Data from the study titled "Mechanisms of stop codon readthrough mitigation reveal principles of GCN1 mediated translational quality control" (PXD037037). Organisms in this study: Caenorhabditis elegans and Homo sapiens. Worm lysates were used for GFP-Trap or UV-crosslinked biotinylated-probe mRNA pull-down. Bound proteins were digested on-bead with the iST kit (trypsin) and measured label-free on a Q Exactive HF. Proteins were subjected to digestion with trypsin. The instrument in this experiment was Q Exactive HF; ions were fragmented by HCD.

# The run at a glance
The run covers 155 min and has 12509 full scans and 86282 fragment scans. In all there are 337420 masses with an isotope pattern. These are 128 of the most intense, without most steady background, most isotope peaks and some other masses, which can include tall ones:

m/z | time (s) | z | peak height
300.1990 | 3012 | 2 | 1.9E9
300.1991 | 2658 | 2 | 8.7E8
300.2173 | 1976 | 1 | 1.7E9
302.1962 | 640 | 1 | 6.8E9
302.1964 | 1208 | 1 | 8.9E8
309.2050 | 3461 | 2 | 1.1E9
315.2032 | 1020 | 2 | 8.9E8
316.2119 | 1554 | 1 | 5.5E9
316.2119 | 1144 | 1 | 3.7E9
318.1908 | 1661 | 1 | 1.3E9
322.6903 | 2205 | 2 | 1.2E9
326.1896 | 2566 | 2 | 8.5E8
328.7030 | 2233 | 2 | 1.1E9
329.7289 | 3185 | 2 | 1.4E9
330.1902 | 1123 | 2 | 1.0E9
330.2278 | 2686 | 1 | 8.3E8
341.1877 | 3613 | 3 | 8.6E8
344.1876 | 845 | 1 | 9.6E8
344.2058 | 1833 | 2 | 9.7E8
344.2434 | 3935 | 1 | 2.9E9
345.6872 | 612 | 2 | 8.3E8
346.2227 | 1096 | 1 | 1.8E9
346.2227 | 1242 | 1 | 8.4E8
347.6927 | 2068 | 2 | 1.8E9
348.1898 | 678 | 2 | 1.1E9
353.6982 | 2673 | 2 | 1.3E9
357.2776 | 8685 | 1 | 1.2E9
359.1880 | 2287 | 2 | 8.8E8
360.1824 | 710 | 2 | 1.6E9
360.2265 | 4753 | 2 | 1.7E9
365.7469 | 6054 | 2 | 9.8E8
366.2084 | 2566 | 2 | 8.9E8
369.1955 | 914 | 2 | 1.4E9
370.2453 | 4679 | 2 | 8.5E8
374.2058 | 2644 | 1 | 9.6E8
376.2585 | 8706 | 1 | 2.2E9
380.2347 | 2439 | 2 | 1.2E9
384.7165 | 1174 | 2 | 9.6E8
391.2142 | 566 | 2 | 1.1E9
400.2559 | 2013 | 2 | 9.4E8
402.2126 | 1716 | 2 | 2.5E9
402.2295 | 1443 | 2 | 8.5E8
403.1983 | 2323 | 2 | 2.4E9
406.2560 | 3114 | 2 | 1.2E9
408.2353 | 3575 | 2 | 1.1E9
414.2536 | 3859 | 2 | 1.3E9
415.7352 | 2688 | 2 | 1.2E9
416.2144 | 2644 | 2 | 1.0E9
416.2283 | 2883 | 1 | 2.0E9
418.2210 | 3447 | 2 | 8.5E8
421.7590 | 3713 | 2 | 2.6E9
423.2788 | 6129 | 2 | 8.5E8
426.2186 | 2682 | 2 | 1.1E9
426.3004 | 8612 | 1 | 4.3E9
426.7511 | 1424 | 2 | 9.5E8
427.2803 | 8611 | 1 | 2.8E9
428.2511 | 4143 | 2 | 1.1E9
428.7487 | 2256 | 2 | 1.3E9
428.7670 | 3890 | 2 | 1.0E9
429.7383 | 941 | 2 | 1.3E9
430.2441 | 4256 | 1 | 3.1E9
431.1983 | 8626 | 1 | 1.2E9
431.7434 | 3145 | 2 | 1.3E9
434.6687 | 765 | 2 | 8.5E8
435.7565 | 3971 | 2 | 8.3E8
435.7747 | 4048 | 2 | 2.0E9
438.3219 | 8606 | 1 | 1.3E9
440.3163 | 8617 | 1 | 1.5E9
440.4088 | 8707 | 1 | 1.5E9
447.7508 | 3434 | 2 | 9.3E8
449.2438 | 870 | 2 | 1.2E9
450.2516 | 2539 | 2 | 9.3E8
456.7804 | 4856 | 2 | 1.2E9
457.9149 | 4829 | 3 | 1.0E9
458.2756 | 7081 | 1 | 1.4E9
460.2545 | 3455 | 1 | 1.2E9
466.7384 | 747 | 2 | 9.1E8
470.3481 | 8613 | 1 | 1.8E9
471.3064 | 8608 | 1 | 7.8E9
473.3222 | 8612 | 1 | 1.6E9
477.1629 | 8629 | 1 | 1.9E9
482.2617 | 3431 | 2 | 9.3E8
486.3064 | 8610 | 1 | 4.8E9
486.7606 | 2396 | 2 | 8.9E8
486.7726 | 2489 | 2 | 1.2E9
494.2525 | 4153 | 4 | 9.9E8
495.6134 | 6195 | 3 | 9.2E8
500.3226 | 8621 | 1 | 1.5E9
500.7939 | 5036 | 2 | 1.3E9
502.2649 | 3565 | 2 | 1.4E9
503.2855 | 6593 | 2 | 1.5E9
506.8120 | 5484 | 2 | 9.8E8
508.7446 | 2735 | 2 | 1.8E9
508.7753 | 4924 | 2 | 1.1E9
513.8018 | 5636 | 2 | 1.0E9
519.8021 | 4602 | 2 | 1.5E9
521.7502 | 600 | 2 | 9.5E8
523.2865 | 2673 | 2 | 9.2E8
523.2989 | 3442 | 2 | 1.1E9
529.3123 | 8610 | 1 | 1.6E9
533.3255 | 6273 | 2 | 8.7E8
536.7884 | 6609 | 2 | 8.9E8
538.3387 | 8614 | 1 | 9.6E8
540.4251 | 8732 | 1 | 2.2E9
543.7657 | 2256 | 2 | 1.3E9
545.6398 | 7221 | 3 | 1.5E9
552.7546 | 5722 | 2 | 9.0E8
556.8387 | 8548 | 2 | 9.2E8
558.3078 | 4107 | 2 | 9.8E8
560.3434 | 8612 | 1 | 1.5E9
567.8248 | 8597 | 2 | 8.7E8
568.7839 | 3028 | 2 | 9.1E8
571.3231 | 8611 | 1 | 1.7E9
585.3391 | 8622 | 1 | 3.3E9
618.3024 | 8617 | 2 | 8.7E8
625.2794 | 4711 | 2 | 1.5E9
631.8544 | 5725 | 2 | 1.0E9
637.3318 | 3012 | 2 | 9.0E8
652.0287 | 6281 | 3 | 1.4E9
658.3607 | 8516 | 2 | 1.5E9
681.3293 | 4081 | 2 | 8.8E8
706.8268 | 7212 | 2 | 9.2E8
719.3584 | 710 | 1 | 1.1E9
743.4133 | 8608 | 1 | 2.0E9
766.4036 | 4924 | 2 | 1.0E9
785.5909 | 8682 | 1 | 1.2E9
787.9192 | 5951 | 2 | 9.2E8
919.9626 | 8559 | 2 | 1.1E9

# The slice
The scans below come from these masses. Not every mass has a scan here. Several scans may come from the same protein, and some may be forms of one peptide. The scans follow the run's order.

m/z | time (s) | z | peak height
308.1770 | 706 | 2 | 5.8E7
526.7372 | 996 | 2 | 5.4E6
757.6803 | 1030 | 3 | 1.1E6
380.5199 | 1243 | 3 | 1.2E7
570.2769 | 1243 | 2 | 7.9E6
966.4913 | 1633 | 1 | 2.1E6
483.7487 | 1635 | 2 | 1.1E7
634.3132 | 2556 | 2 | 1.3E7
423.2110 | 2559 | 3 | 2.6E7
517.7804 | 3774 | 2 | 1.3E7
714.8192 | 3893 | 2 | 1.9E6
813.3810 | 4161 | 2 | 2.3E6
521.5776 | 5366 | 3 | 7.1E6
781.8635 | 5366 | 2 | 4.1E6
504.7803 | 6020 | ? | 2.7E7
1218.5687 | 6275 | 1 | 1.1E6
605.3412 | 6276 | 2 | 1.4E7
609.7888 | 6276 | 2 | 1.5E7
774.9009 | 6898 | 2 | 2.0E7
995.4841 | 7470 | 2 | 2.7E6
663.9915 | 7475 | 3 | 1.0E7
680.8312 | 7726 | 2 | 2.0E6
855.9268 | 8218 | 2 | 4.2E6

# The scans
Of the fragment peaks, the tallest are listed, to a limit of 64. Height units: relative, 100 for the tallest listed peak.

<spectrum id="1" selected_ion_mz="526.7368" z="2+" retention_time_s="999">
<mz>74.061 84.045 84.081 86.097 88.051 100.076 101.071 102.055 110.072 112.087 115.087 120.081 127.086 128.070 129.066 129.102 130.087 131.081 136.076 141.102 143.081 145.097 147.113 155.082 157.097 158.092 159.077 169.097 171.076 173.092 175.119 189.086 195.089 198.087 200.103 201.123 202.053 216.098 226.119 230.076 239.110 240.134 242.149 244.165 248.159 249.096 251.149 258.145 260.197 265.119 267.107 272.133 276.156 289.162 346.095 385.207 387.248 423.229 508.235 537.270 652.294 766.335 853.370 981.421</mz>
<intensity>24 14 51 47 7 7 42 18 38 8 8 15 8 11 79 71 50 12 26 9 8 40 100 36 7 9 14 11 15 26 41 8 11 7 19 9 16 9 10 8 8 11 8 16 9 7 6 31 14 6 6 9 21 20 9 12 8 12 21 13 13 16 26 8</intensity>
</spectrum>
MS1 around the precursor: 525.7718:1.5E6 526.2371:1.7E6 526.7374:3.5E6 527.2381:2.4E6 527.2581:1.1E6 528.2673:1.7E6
Ions assigned: 84.045 [imm(E-H2O)] | 84.081 [imm(K-NH3)] | 101.071 [a2] | 102.055 [imm(E)] | 120.081 [imm(F)] | 129.066 [b2] | 129.102 [y1-H2O] | 130.087 [y1-NH3] | 147.113 [y1] | 198.087 [int GAS-H2O] | 200.103 [b3] | 216.098 [int GAS] | 258.145 [y2-H2O] | 276.156 [y2] | 423.229 [y3] | 537.270 [y4] | 652.294 [y5] | 766.335 [y6] | 853.370 [y7] | 981.421 [y9]
Candidates:
1) AGASNDNFEK, very high

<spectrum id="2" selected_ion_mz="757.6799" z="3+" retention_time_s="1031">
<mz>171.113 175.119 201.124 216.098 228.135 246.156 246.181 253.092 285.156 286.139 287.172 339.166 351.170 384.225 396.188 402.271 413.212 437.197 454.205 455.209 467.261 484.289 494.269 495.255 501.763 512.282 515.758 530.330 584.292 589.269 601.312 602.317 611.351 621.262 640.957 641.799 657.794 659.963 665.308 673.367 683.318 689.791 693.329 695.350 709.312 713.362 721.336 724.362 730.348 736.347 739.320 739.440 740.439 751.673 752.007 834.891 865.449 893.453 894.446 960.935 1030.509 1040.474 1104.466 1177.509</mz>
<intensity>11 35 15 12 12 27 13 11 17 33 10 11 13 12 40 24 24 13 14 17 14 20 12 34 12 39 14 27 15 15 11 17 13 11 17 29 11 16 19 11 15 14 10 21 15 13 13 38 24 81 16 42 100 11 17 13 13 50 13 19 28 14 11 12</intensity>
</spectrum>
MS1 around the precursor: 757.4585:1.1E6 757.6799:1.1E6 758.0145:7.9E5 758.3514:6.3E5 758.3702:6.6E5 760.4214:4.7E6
Ions assigned: 287.172 [y3-CH4SO] | 351.170 [y3] | 515.758 [b8²⁺] | 584.292 [b9²⁺] | 589.269 [y11-CH4SO²⁺] | 621.262 [y11²⁺] | 641.799 [b10²⁺] | 657.794 [y12-CH4SO²⁺] | 683.318 [b11-H2O²⁺] | 689.791 [y12²⁺] | 736.347 [precursor-CH4SO³⁺] | 751.673 [precursor-H2O³⁺] | 752.007 [precursor-NH3³⁺] | 834.891 [b14²⁺] | 865.449 [a7] | 893.453 [b7] | 960.935 [b16²⁺] | 1030.509 [b8] | 1104.466 [y10]
Candidates:
1) LRDEELHHHDTGVEHDGM[+15.9949]K, high

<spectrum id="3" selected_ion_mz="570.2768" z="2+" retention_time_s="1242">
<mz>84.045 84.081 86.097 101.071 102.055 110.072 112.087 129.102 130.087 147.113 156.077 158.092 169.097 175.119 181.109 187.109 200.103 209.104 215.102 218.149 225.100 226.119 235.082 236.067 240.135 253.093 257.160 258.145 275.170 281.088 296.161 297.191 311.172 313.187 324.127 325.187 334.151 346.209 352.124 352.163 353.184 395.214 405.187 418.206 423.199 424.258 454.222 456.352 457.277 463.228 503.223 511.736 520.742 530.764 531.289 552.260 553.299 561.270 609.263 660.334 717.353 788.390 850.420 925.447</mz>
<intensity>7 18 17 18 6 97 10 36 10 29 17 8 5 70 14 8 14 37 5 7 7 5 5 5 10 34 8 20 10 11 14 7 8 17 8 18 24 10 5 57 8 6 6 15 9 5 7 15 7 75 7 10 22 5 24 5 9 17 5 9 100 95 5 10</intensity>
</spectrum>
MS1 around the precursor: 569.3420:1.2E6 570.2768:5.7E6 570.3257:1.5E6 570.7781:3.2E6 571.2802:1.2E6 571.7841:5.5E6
Ions assigned: 84.045 [imm(E-H2O)] | 86.097 [imm(L/I)] | 102.055 [imm(E)] | 110.072 [imm(H)] | 112.087 [imm(R-NH3)] | 158.092 [y1-NH3] | 175.119 [y1] | 181.109 [int HA-CO] | 187.109 [a2] | 209.104 [int HA] | 215.102 [b2] | 225.100 [int DH-CO] | 253.093 [int DH] | 334.151 [b3-H2O] | 352.163 [b3] | 405.187 [b4-H2O] | 418.206 [y4] | 423.199 [b4] | 454.222 [y9-H2O²⁺] | 463.228 [y9²⁺] | 511.736 [y10-H2O²⁺] | 520.742 [y10²⁺] | 531.289 [y5] | 561.270 [precursor-H2O²⁺] | 609.263 [b6] | 660.334 [y6] | 717.353 [y7] | 788.390 [y8] | 925.447 [y9]
Candidates:
1) VDHAGELGADR, very high

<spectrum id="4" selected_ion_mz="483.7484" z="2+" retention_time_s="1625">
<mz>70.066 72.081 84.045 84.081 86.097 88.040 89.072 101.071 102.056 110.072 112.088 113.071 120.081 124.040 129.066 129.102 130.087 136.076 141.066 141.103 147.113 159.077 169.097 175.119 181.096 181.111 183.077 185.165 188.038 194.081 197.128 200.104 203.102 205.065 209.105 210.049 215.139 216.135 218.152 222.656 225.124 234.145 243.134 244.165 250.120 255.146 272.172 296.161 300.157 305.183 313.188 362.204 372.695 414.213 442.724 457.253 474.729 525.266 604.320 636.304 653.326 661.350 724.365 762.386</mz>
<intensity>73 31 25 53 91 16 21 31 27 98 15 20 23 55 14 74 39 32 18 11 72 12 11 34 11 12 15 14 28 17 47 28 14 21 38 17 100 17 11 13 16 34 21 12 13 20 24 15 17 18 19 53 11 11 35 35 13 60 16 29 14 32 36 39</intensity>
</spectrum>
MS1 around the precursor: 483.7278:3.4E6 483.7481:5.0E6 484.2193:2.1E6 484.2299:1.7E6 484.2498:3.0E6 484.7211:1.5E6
Ions assigned: 84.045 [imm(E-H2O)] | 84.081 [imm(K-NH3)] | 86.097 [imm(L/I)] | 101.071 [imm(Q)] | 102.056 [a1] | 129.102 [y1-H2O] | 130.087 [y1-NH3] | 136.076 [imm(Y)] | 147.113 [y1] | 215.139 [a2] | 216.135 [y2-H2O] | 225.124 [b2-H2O] | 234.145 [y2] | 243.134 [b2] | 296.161 [b3-H2O] | 305.183 [y3] | 313.188 [int LAQ] | 362.204 [y4] | 525.266 [y5] | 636.304 [y6-NH3] | 653.326 [y6] | 724.365 [y7]
Candidates:
1) ELAQYGASK, very high

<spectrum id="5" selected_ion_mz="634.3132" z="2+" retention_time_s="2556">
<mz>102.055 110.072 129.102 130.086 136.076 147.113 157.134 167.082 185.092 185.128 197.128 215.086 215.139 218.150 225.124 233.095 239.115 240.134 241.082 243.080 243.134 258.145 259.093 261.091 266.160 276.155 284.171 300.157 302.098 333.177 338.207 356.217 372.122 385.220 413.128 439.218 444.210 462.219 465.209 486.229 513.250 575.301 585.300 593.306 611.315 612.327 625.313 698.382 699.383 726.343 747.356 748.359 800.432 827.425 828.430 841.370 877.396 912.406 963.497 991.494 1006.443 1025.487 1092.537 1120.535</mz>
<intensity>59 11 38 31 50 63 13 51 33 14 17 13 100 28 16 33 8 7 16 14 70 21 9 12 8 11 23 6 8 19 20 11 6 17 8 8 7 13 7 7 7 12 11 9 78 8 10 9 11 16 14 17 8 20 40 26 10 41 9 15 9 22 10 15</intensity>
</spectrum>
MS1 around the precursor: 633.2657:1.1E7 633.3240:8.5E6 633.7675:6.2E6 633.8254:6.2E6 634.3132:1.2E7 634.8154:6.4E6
Ions assigned: 102.055 [a1] | 110.072 [imm(H)] | 129.102 [y1-H2O] | 130.086 [y1-NH3] | 147.113 [y1] | 157.134 [int LA-CO] | 185.128 [int LA] | 215.139 [a2] | 225.124 [b2-H2O] | 239.115 [int TH] | 243.134 [b2] | 266.160 [y2-H2O] | 284.171 [y2] | 300.157 [int LAD] | 302.098 [int ADD] | 338.207 [b3-H2O] | 356.217 [b3] | 385.220 [y3] | 465.209 [int PETH] | 513.250 [y9²⁺] | 593.306 [y5-H2O] | 611.315 [y5] | 625.313 [precursor-H2O²⁺] | 726.343 [y6] | 841.370 [y7] | 912.406 [y8] | 1025.487 [y9]
Candidates:
1) ELLADDPETHK, very high
Looks chimeric with: EMEEGDIEDAK [z=2] - 218.150 [y2] | 261.091 [b2] | 333.177 [y3] | 462.219 [y4] | 575.301 [y5] | 747.356 [y7]

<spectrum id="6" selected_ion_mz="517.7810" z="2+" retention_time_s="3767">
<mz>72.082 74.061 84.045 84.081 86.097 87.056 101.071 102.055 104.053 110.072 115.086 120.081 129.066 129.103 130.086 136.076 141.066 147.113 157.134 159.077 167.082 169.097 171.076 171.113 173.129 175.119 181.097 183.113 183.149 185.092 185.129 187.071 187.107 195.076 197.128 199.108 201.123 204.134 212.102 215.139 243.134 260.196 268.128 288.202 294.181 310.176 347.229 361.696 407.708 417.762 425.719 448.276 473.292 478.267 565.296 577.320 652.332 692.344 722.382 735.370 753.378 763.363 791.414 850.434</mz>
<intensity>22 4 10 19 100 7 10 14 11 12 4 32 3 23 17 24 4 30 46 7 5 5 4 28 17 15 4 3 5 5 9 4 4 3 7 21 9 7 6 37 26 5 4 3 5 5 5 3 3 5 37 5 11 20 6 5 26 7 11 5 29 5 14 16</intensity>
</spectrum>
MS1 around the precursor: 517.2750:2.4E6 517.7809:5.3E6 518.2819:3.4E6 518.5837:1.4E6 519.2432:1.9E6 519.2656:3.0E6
Ions assigned: 74.061 [imm(T)] | 84.081 [imm(K-NH3)] | 86.097 [imm(L/I)] | 120.081 [imm(F)] | 129.103 [y1-H2O] | 130.086 [y1-NH3] | 147.113 [y1] | 157.134 [a2] | 167.082 [int SP-H2O] | 171.113 [int PT-CO] | 181.097 [int PT-H2O] | 185.092 [int SP] | 185.129 [b2] | 199.108 [int PT] | 294.181 [y2] | 425.719 [y8²⁺] | 478.267 [y4] | 565.296 [y5] | 652.332 [y6] | 735.370 [y7-H2O] | 753.378 [y7] | 850.434 [y8]
Candidates:
1) ALPTSSPSFK, very high

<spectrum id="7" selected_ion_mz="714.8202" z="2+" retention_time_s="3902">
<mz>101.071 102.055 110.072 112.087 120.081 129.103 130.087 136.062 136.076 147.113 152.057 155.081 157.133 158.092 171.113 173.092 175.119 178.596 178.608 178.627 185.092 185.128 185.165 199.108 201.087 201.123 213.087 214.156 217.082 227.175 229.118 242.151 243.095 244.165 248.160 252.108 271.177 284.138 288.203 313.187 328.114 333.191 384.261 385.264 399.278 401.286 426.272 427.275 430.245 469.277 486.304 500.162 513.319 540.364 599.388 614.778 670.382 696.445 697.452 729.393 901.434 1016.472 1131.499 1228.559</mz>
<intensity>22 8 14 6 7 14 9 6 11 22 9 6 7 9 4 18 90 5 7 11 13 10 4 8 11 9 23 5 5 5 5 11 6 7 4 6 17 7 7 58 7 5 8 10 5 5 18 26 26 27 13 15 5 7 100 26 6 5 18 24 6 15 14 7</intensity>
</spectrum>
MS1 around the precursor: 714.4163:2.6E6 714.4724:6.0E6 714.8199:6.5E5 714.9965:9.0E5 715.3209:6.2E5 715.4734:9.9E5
Ions assigned: 102.055 [imm(E)] | 129.103 [y1-H2O] | 130.087 [y1-NH3] | 147.113 [y1] | 173.092 [a2] | 201.087 [b2] | 328.114 [int PDN[+0.9840]] | 333.191 [y2] | 430.245 [y3] | 500.162 [int PDN[+0.9840]GD] | 614.778 [y11²⁺] | 729.393 [y6] | 901.434 [y8] | 1016.472 [y9] | 1131.499 [y10] | 1228.559 [y11]
Candidates:
1) AEPDN[+0.9840]GDPTTPWK, very high

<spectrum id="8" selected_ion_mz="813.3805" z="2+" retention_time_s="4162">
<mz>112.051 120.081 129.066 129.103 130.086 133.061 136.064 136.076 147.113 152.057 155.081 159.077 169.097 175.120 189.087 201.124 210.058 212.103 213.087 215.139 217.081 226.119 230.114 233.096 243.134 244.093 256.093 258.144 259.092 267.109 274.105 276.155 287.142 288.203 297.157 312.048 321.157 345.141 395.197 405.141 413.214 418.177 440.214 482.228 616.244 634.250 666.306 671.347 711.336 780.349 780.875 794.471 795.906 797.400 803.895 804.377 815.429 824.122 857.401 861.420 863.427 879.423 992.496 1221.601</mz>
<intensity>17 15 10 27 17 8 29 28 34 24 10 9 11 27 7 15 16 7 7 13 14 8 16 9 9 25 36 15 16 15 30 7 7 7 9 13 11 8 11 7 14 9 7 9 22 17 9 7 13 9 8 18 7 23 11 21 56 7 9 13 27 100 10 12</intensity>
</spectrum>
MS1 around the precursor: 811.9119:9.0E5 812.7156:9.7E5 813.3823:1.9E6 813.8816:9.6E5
Ions assigned: 129.103 [y1-H2O] | 130.086 [y1-NH3] | 147.113 [y1] | 189.087 [a2] | 212.103 [int TGA-H2O] | 217.081 [b2] | 226.119 [int PAG] | 230.114 [int TGA] | 256.093 [b3-H2O] | 274.105 [b3] | 297.157 [int PAGA] | 395.197 [y3] | 405.141 [b4] | 440.214 [y9²⁺] | 482.228 [y4] | 616.244 [b7-H2O] | 634.250 [b7] | 711.336 [y7] | 804.377 [precursor-H2O²⁺] | 815.429 [y9-CH4SO] | 861.420 [y9-H2O] | 879.423 [y9] | 992.496 [y10] | 1221.601 [y13]
Candidates:
1) DTGMTGAIPAGATSM[+15.9949]TK, very high

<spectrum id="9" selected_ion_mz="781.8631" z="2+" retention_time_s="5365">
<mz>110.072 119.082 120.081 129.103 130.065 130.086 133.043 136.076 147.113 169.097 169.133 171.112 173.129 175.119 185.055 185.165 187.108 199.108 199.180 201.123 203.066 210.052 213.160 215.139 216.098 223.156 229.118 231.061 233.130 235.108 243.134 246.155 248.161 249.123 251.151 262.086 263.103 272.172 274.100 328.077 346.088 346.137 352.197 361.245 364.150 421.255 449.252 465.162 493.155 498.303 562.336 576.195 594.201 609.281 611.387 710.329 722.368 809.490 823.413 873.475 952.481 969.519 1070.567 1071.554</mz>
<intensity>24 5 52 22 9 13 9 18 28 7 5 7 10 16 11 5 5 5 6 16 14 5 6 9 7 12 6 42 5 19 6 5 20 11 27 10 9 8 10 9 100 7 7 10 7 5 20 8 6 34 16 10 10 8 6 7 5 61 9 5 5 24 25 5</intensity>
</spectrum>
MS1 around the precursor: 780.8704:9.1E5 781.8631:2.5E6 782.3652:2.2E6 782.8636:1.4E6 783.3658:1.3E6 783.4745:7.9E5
Ions assigned: 110.072 [imm(H)] | 120.081 [imm(F)] | 129.103 [y1-H2O] | 130.086 [y1-NH3] | 133.043 [imm(C(cam))] | 147.113 [y1] | 171.112 [int PT-CO] | 199.108 [int PT] | 203.066 [a2] | 215.139 [int TI] | 223.156 [int IH-CO] | 231.061 [b2] | 235.108 [int DF-CO] | 248.161 [y2] | 249.123 [int FT] | 251.151 [int IH] | 262.086 [int TC[+57.0215]] | 263.103 [int DF] | 328.077 [b3-H2O] | 346.088 [b3] | 346.137 [int DFT-H2O] | 352.197 [int TIH] | 361.245 [y3] | 364.150 [int DFT] | 449.252 [int PTIH] | 465.162 [a4] | 493.155 [b4] | 498.303 [y4] | 562.336 [int PTIHI] | 576.195 [b5-H2O] | 594.201 [b5] | 611.387 [y5] | 809.490 [y7] | 969.519 [y8] | 1070.567 [y9]
Candidates:
1) DDDFTC[+57.0215]PTIHITK, very high

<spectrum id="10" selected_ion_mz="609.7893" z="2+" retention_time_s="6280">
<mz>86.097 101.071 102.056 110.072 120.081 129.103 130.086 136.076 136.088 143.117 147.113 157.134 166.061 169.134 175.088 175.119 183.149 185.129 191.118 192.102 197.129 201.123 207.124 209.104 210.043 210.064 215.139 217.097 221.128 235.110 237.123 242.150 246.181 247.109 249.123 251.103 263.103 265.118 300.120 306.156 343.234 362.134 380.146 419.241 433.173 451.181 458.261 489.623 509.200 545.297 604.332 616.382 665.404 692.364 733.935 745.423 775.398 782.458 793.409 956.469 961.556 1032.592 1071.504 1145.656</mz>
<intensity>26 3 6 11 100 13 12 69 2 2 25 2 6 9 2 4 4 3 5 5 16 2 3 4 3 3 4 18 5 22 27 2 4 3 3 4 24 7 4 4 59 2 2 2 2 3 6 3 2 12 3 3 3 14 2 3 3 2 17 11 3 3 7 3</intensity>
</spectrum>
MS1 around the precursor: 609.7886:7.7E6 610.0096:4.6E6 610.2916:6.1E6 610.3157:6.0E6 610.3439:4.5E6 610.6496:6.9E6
Ions assigned: 120.081 [imm(F)] | 129.103 [y1-H2O] | 130.086 [y1-NH3] | 136.076 [imm(Y)] | 147.113 [y1] | 169.134 [int PV-CO] | 197.129 [int PV] | 221.128 [int TF-CO] | 235.110 [a2] | 237.123 [int YT-CO] | 246.181 [y2] | 247.109 [int YT-H2O] | 249.123 [int TF] | 263.103 [b2] | 265.118 [int YT] | 300.120 [int SDP] | 343.234 [y3] | 362.134 [int DYT-H2O] | 380.146 [int DYT] | 451.181 [int TFSD] | 458.261 [y4] | 509.200 [b4-H2O] | 545.297 [y5] | 692.364 [y6] | 775.398 [y7-H2O] | 793.409 [y7] | 956.469 [y8] | 1071.504 [y9]
Candidates:
1) FDYTFSDPVK, very high

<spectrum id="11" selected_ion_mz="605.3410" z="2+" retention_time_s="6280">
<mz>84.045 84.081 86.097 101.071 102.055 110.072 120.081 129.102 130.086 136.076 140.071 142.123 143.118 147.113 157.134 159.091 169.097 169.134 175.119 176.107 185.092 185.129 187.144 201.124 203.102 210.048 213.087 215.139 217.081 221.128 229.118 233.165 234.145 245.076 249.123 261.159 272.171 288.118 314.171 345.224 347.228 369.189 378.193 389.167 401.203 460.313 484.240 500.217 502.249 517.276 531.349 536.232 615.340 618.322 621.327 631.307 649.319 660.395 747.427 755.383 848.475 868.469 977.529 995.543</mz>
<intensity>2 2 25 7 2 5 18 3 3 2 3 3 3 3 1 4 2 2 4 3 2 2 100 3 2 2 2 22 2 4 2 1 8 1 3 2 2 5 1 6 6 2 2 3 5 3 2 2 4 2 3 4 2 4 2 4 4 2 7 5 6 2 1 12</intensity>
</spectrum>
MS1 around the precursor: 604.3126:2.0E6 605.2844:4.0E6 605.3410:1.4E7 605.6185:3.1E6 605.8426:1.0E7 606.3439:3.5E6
Ions assigned: 84.045 [imm(E-H2O)] | 84.081 [imm(K-NH3)] | 86.097 [imm(L/I)] | 102.055 [imm(E)] | 120.081 [imm(F)] | 129.102 [y1-H2O] | 130.086 [y1-NH3] | 147.113 [y1] | 157.134 [int AL-CO] | 185.129 [int AL] | 187.144 [a2] | 201.124 [int IS] | 215.139 [b2] | 217.081 [int SE] | 221.128 [int FT-CO] | 233.165 [int IF-CO] | 234.145 [y2] | 249.123 [int FT] | 261.159 [int IF] | 288.118 [int SEA] | 314.171 [int EAL] | 347.228 [y3] | 389.167 [int TSEA] | 401.203 [int SEAL] | 460.313 [y4] | 531.349 [y5] | 660.395 [y6] | 747.427 [y7] | 848.475 [y8] | 977.529 [y9-H2O] | 995.543 [y9]
Candidates:
1) TIFTSEALISK, very high

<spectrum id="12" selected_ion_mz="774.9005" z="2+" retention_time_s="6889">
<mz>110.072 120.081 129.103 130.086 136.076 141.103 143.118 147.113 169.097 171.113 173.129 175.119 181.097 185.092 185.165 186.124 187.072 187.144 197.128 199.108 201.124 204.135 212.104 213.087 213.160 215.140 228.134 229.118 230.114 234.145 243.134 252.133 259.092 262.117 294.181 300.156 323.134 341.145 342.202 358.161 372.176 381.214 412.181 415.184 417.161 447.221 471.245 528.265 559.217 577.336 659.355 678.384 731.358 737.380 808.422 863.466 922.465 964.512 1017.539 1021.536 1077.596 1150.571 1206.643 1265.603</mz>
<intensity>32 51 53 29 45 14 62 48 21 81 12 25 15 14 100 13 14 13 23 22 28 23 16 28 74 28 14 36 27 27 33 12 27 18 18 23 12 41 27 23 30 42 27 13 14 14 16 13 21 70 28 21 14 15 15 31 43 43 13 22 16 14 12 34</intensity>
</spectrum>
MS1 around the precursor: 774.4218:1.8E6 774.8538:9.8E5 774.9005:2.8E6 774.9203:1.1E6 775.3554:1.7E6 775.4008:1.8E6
Ions assigned: 120.081 [imm(F)] | 129.103 [y1-H2O] | 130.086 [y1-NH3] | 143.118 [a2] | 147.113 [y1] | 171.113 [b2] | 294.181 [y2] | 358.161 [int IDE] | 381.214 [b4-H2O] | 528.265 [b5] | 737.380 [y6] | 808.422 [y7] | 922.465 [y8] | 1021.536 [y9] | 1150.571 [y10] | 1265.603 [y11]
Candidates:
1) AVIDEVNANSELFK, very high

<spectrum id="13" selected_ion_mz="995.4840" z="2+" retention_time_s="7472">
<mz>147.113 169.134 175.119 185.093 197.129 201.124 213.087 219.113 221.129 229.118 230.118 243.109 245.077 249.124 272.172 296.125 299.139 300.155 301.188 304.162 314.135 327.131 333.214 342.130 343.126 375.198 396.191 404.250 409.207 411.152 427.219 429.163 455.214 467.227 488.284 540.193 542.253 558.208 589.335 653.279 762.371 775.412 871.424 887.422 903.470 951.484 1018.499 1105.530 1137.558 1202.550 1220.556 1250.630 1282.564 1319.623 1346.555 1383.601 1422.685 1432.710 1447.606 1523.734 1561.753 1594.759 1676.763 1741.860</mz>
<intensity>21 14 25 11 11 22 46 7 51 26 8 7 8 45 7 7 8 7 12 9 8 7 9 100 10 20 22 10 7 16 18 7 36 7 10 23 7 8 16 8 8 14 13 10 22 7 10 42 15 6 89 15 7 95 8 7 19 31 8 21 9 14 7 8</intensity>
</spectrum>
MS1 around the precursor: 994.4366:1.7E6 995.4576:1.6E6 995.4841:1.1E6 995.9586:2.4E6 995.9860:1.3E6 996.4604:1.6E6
Ions assigned: 147.113 [y1] | 221.129 [a2] | 249.124 [b2] | 300.155 [int IGE] | 396.191 [b3] | 404.250 [y4] | 467.227 [b4] | 762.371 [y14²⁺] | 871.424 [y16²⁺] | 951.484 [y8] | 1137.558 [y10] | 1250.630 [y11] | 1422.685 [y13] | 1523.734 [y14] | 1594.759 [y15]
Candidates:
1) TFFATGDIGEFREDGSLK, very high
Looks chimeric with: ESPDEIVDSDQWTLAER [z=2] - 175.119 [y1] | 304.162 [y2] | 314.135 [b3] | 375.198 [y3] | 429.163 [b4] | 488.284 [y4] | 558.208 [b5] | 589.335 [y5] | 775.412 [y6] | 903.470 [y7] | 1018.499 [y8] | 1105.530 [y9] | 1220.556 [y10] | 1319.623 [y11] | 1432.710 [y12] | 1561.753 [y13]

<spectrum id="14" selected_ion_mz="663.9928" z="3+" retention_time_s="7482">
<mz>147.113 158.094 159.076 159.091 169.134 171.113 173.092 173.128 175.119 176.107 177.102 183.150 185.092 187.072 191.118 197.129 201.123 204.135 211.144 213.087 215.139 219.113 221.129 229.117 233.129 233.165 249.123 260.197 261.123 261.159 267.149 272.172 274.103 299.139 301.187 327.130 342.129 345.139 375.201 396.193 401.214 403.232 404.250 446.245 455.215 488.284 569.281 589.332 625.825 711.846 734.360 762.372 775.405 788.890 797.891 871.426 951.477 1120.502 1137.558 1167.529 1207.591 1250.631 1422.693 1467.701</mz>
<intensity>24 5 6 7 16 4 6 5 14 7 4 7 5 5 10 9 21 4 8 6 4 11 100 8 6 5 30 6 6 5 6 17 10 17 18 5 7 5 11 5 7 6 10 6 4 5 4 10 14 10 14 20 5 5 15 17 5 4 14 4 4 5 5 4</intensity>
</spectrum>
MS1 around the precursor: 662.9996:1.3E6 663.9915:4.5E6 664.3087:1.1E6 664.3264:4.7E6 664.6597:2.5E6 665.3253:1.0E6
The same neutral mass as scan 13, at another charge and at about the same time. Shared peaks include scan 13's y1, y4, y8, y10, y11, y13, y14²⁺ and y16²⁺.
Ions assigned: 147.113 [y1] | 159.076 [int TG] | 171.113 [int IG] | 173.092 [int AT] | 173.128 [int SL-CO] | 187.072 [int GE] | 191.118 [int FA-CO] | 201.123 [int SL] | 219.113 [int FA] | 221.129 [a2] | 229.117 [int DI] | 249.123 [b2] | 260.197 [y2] | 274.103 [int TGD] | 345.139 [int ATGD] | 396.193 [b3] | 404.250 [y4] | 569.281 [y10²⁺] | 625.825 [y11²⁺] | 711.846 [y13²⁺] | 762.372 [y14²⁺] | 788.890 [y15-H2O²⁺] | 797.891 [y15²⁺] | 871.426 [y16²⁺] | 951.477 [y8] | 1137.558 [y10] | 1250.631 [y11] | 1422.693 [y13]
Candidates:
1) TFFATGDIGEFREDGSLK, very high

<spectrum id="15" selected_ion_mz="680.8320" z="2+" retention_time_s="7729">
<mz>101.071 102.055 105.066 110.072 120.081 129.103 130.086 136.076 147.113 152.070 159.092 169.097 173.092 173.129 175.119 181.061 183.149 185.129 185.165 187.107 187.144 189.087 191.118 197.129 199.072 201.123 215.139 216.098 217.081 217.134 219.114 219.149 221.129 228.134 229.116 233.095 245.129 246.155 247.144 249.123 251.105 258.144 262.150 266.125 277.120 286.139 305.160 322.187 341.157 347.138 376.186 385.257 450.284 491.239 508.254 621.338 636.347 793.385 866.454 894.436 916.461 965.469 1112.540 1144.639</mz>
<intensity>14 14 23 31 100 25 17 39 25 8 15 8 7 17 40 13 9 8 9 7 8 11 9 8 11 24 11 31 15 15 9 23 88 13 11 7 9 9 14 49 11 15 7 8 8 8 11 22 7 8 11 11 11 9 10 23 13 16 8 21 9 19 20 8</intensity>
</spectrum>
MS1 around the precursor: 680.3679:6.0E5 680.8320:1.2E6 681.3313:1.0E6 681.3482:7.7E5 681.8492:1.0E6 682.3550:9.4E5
Compared with scan 13, this peptide measures about 629.30 Da lighter. The peaks in common include scan 13's b2. Moved by the same mass: scan 13's y8 to 322.187 (y2 here), y10 to 508.254 (y4 here), y11 to 621.338 (y5 here), y13 to 793.385 (y7 here), y14 to 894.436 (y8 here).
Ions assigned: 102.055 [imm(E)] | 120.081 [imm(F)] | 175.119 [y1] | 221.129 [a2] | 249.123 [b2] | 286.139 [int GDI] | 305.160 [y2-NH3] | 322.187 [y2] | 508.254 [y4] | 621.338 [y5] | 793.385 [y7] | 894.436 [y8] | 965.469 [y9] | 1112.540 [y10]
Candidates:
1) TFFATGDIGEFR, very high

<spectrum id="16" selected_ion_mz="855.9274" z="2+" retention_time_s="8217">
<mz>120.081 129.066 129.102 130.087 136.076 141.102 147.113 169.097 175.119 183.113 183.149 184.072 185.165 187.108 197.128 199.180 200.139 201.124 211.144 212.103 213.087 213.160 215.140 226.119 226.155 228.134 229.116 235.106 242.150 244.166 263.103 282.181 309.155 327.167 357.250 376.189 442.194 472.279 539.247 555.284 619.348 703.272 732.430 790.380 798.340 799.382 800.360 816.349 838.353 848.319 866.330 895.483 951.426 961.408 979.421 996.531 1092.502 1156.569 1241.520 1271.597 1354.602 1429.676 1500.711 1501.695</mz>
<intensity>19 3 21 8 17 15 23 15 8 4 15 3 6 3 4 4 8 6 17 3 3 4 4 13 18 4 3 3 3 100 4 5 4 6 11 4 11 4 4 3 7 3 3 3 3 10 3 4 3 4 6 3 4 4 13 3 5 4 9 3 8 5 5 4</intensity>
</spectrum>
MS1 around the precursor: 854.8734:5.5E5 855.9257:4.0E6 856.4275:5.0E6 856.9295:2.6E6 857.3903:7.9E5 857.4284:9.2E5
Ions assigned: 120.081 [imm(F)] | 129.066 [int AG] | 129.102 [y1-H2O] | 130.087 [y1-NH3] | 136.076 [imm(Y)] | 141.102 [int PA-CO] | 147.113 [y1] | 169.097 [int PA] | 183.149 [a2] | 211.144 [b2] | 226.119 [int PAG] | 226.155 [y2-H2O] | 235.106 [int FD-CO] | 244.166 [y2] | 263.103 [int FD] | 282.181 [b3] | 327.167 [int PAGT] | 357.250 [y3] | 376.189 [int IFD] | 442.194 [int PAGTD] | 472.279 [y4] | 539.247 [int YIFD] | 555.284 [b6] | 619.348 [y5] | 732.430 [y6] | 790.380 [y14-H2O²⁺] | 798.340 [b8-H2O] | 799.382 [y14²⁺] | 816.349 [b8] | 895.483 [y7] | 951.426 [a9] | 961.408 [b9-H2O] | 979.421 [b9] | 996.531 [y8] | 1092.502 [b10] | 1156.569 [y9] | 1271.597 [y10] | 1354.602 [b12] | 1429.676 [y12] | 1500.711 [y13]
Candidates:
1) IPAGTDC[+57.0215]TYIFDIPK, very high

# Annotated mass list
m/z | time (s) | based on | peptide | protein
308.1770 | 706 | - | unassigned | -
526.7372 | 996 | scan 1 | AGASNDNFEK | acs-17
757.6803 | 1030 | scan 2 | LRDEELHHHDTGVEHDGM[+15.9949]K | clk-1
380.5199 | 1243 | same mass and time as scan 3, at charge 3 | VDHAGELGADR | clk-1
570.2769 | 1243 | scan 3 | VDHAGELGADR | clk-1
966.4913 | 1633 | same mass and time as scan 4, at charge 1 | ELAQYGASK | acs-17
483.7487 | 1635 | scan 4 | ELAQYGASK | acs-17
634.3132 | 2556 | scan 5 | ELLADDPETHK | clk-1
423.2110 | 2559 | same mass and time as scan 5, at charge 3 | ELLADDPETHK | clk-1
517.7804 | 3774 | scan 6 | ALPTSSPSFK | Malate dehydrogenase (G5EDW8)
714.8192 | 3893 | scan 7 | AEPDN[+0.9840]GDPTTPWK | acs-17
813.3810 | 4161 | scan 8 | DTGMTGAIPAGATSM[+15.9949]TK | dct-17
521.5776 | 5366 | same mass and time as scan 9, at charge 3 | DDDFTC[+57.0215]PTIHITK | dct-17
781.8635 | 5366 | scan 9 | DDDFTC[+57.0215]PTIHITK | dct-17
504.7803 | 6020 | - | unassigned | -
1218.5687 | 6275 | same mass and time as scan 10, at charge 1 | FDYTFSDPVK | dct-17
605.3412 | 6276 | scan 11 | TIFTSEALISK | acs-17
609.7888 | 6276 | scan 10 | FDYTFSDPVK | dct-17
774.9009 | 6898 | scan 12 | AVIDEVNANSELFK | acs-17
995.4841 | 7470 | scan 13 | TFFATGDIGEFREDGSLK | acs-17
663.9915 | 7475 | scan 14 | TFFATGDIGEFREDGSLK | acs-17
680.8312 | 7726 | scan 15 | TFFATGDIGEFR | acs-17
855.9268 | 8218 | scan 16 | IPAGTDC[+57.0215]TYIFDIPK | dct-17

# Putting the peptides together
- Scans 1, 4, 7, 11, 12, 13, 14 and 15: 7 peptides of long-chain-fatty-acid--CoA ligase (acs-17, Q18660). These scans cover residues 60-72, 212-222, 395-408, 558-575, 639-648 and 662-670 of its 718 residues.
- Scans 2, 3 and 5: 3 peptides of NADPH-dependent 3-demethoxyubiquinone 3-hydroxylase, mitochondrial (clk-1, P48376). These scans cover residues 25-35, 125-135 and 144-162 of its 187 residues.
- Scans 8, 9, 10 and 16: 4 peptides of CUB-like domain-containing protein (dct-17, O02360). These scans cover residues 22-66 and 383-392 of its 739 residues.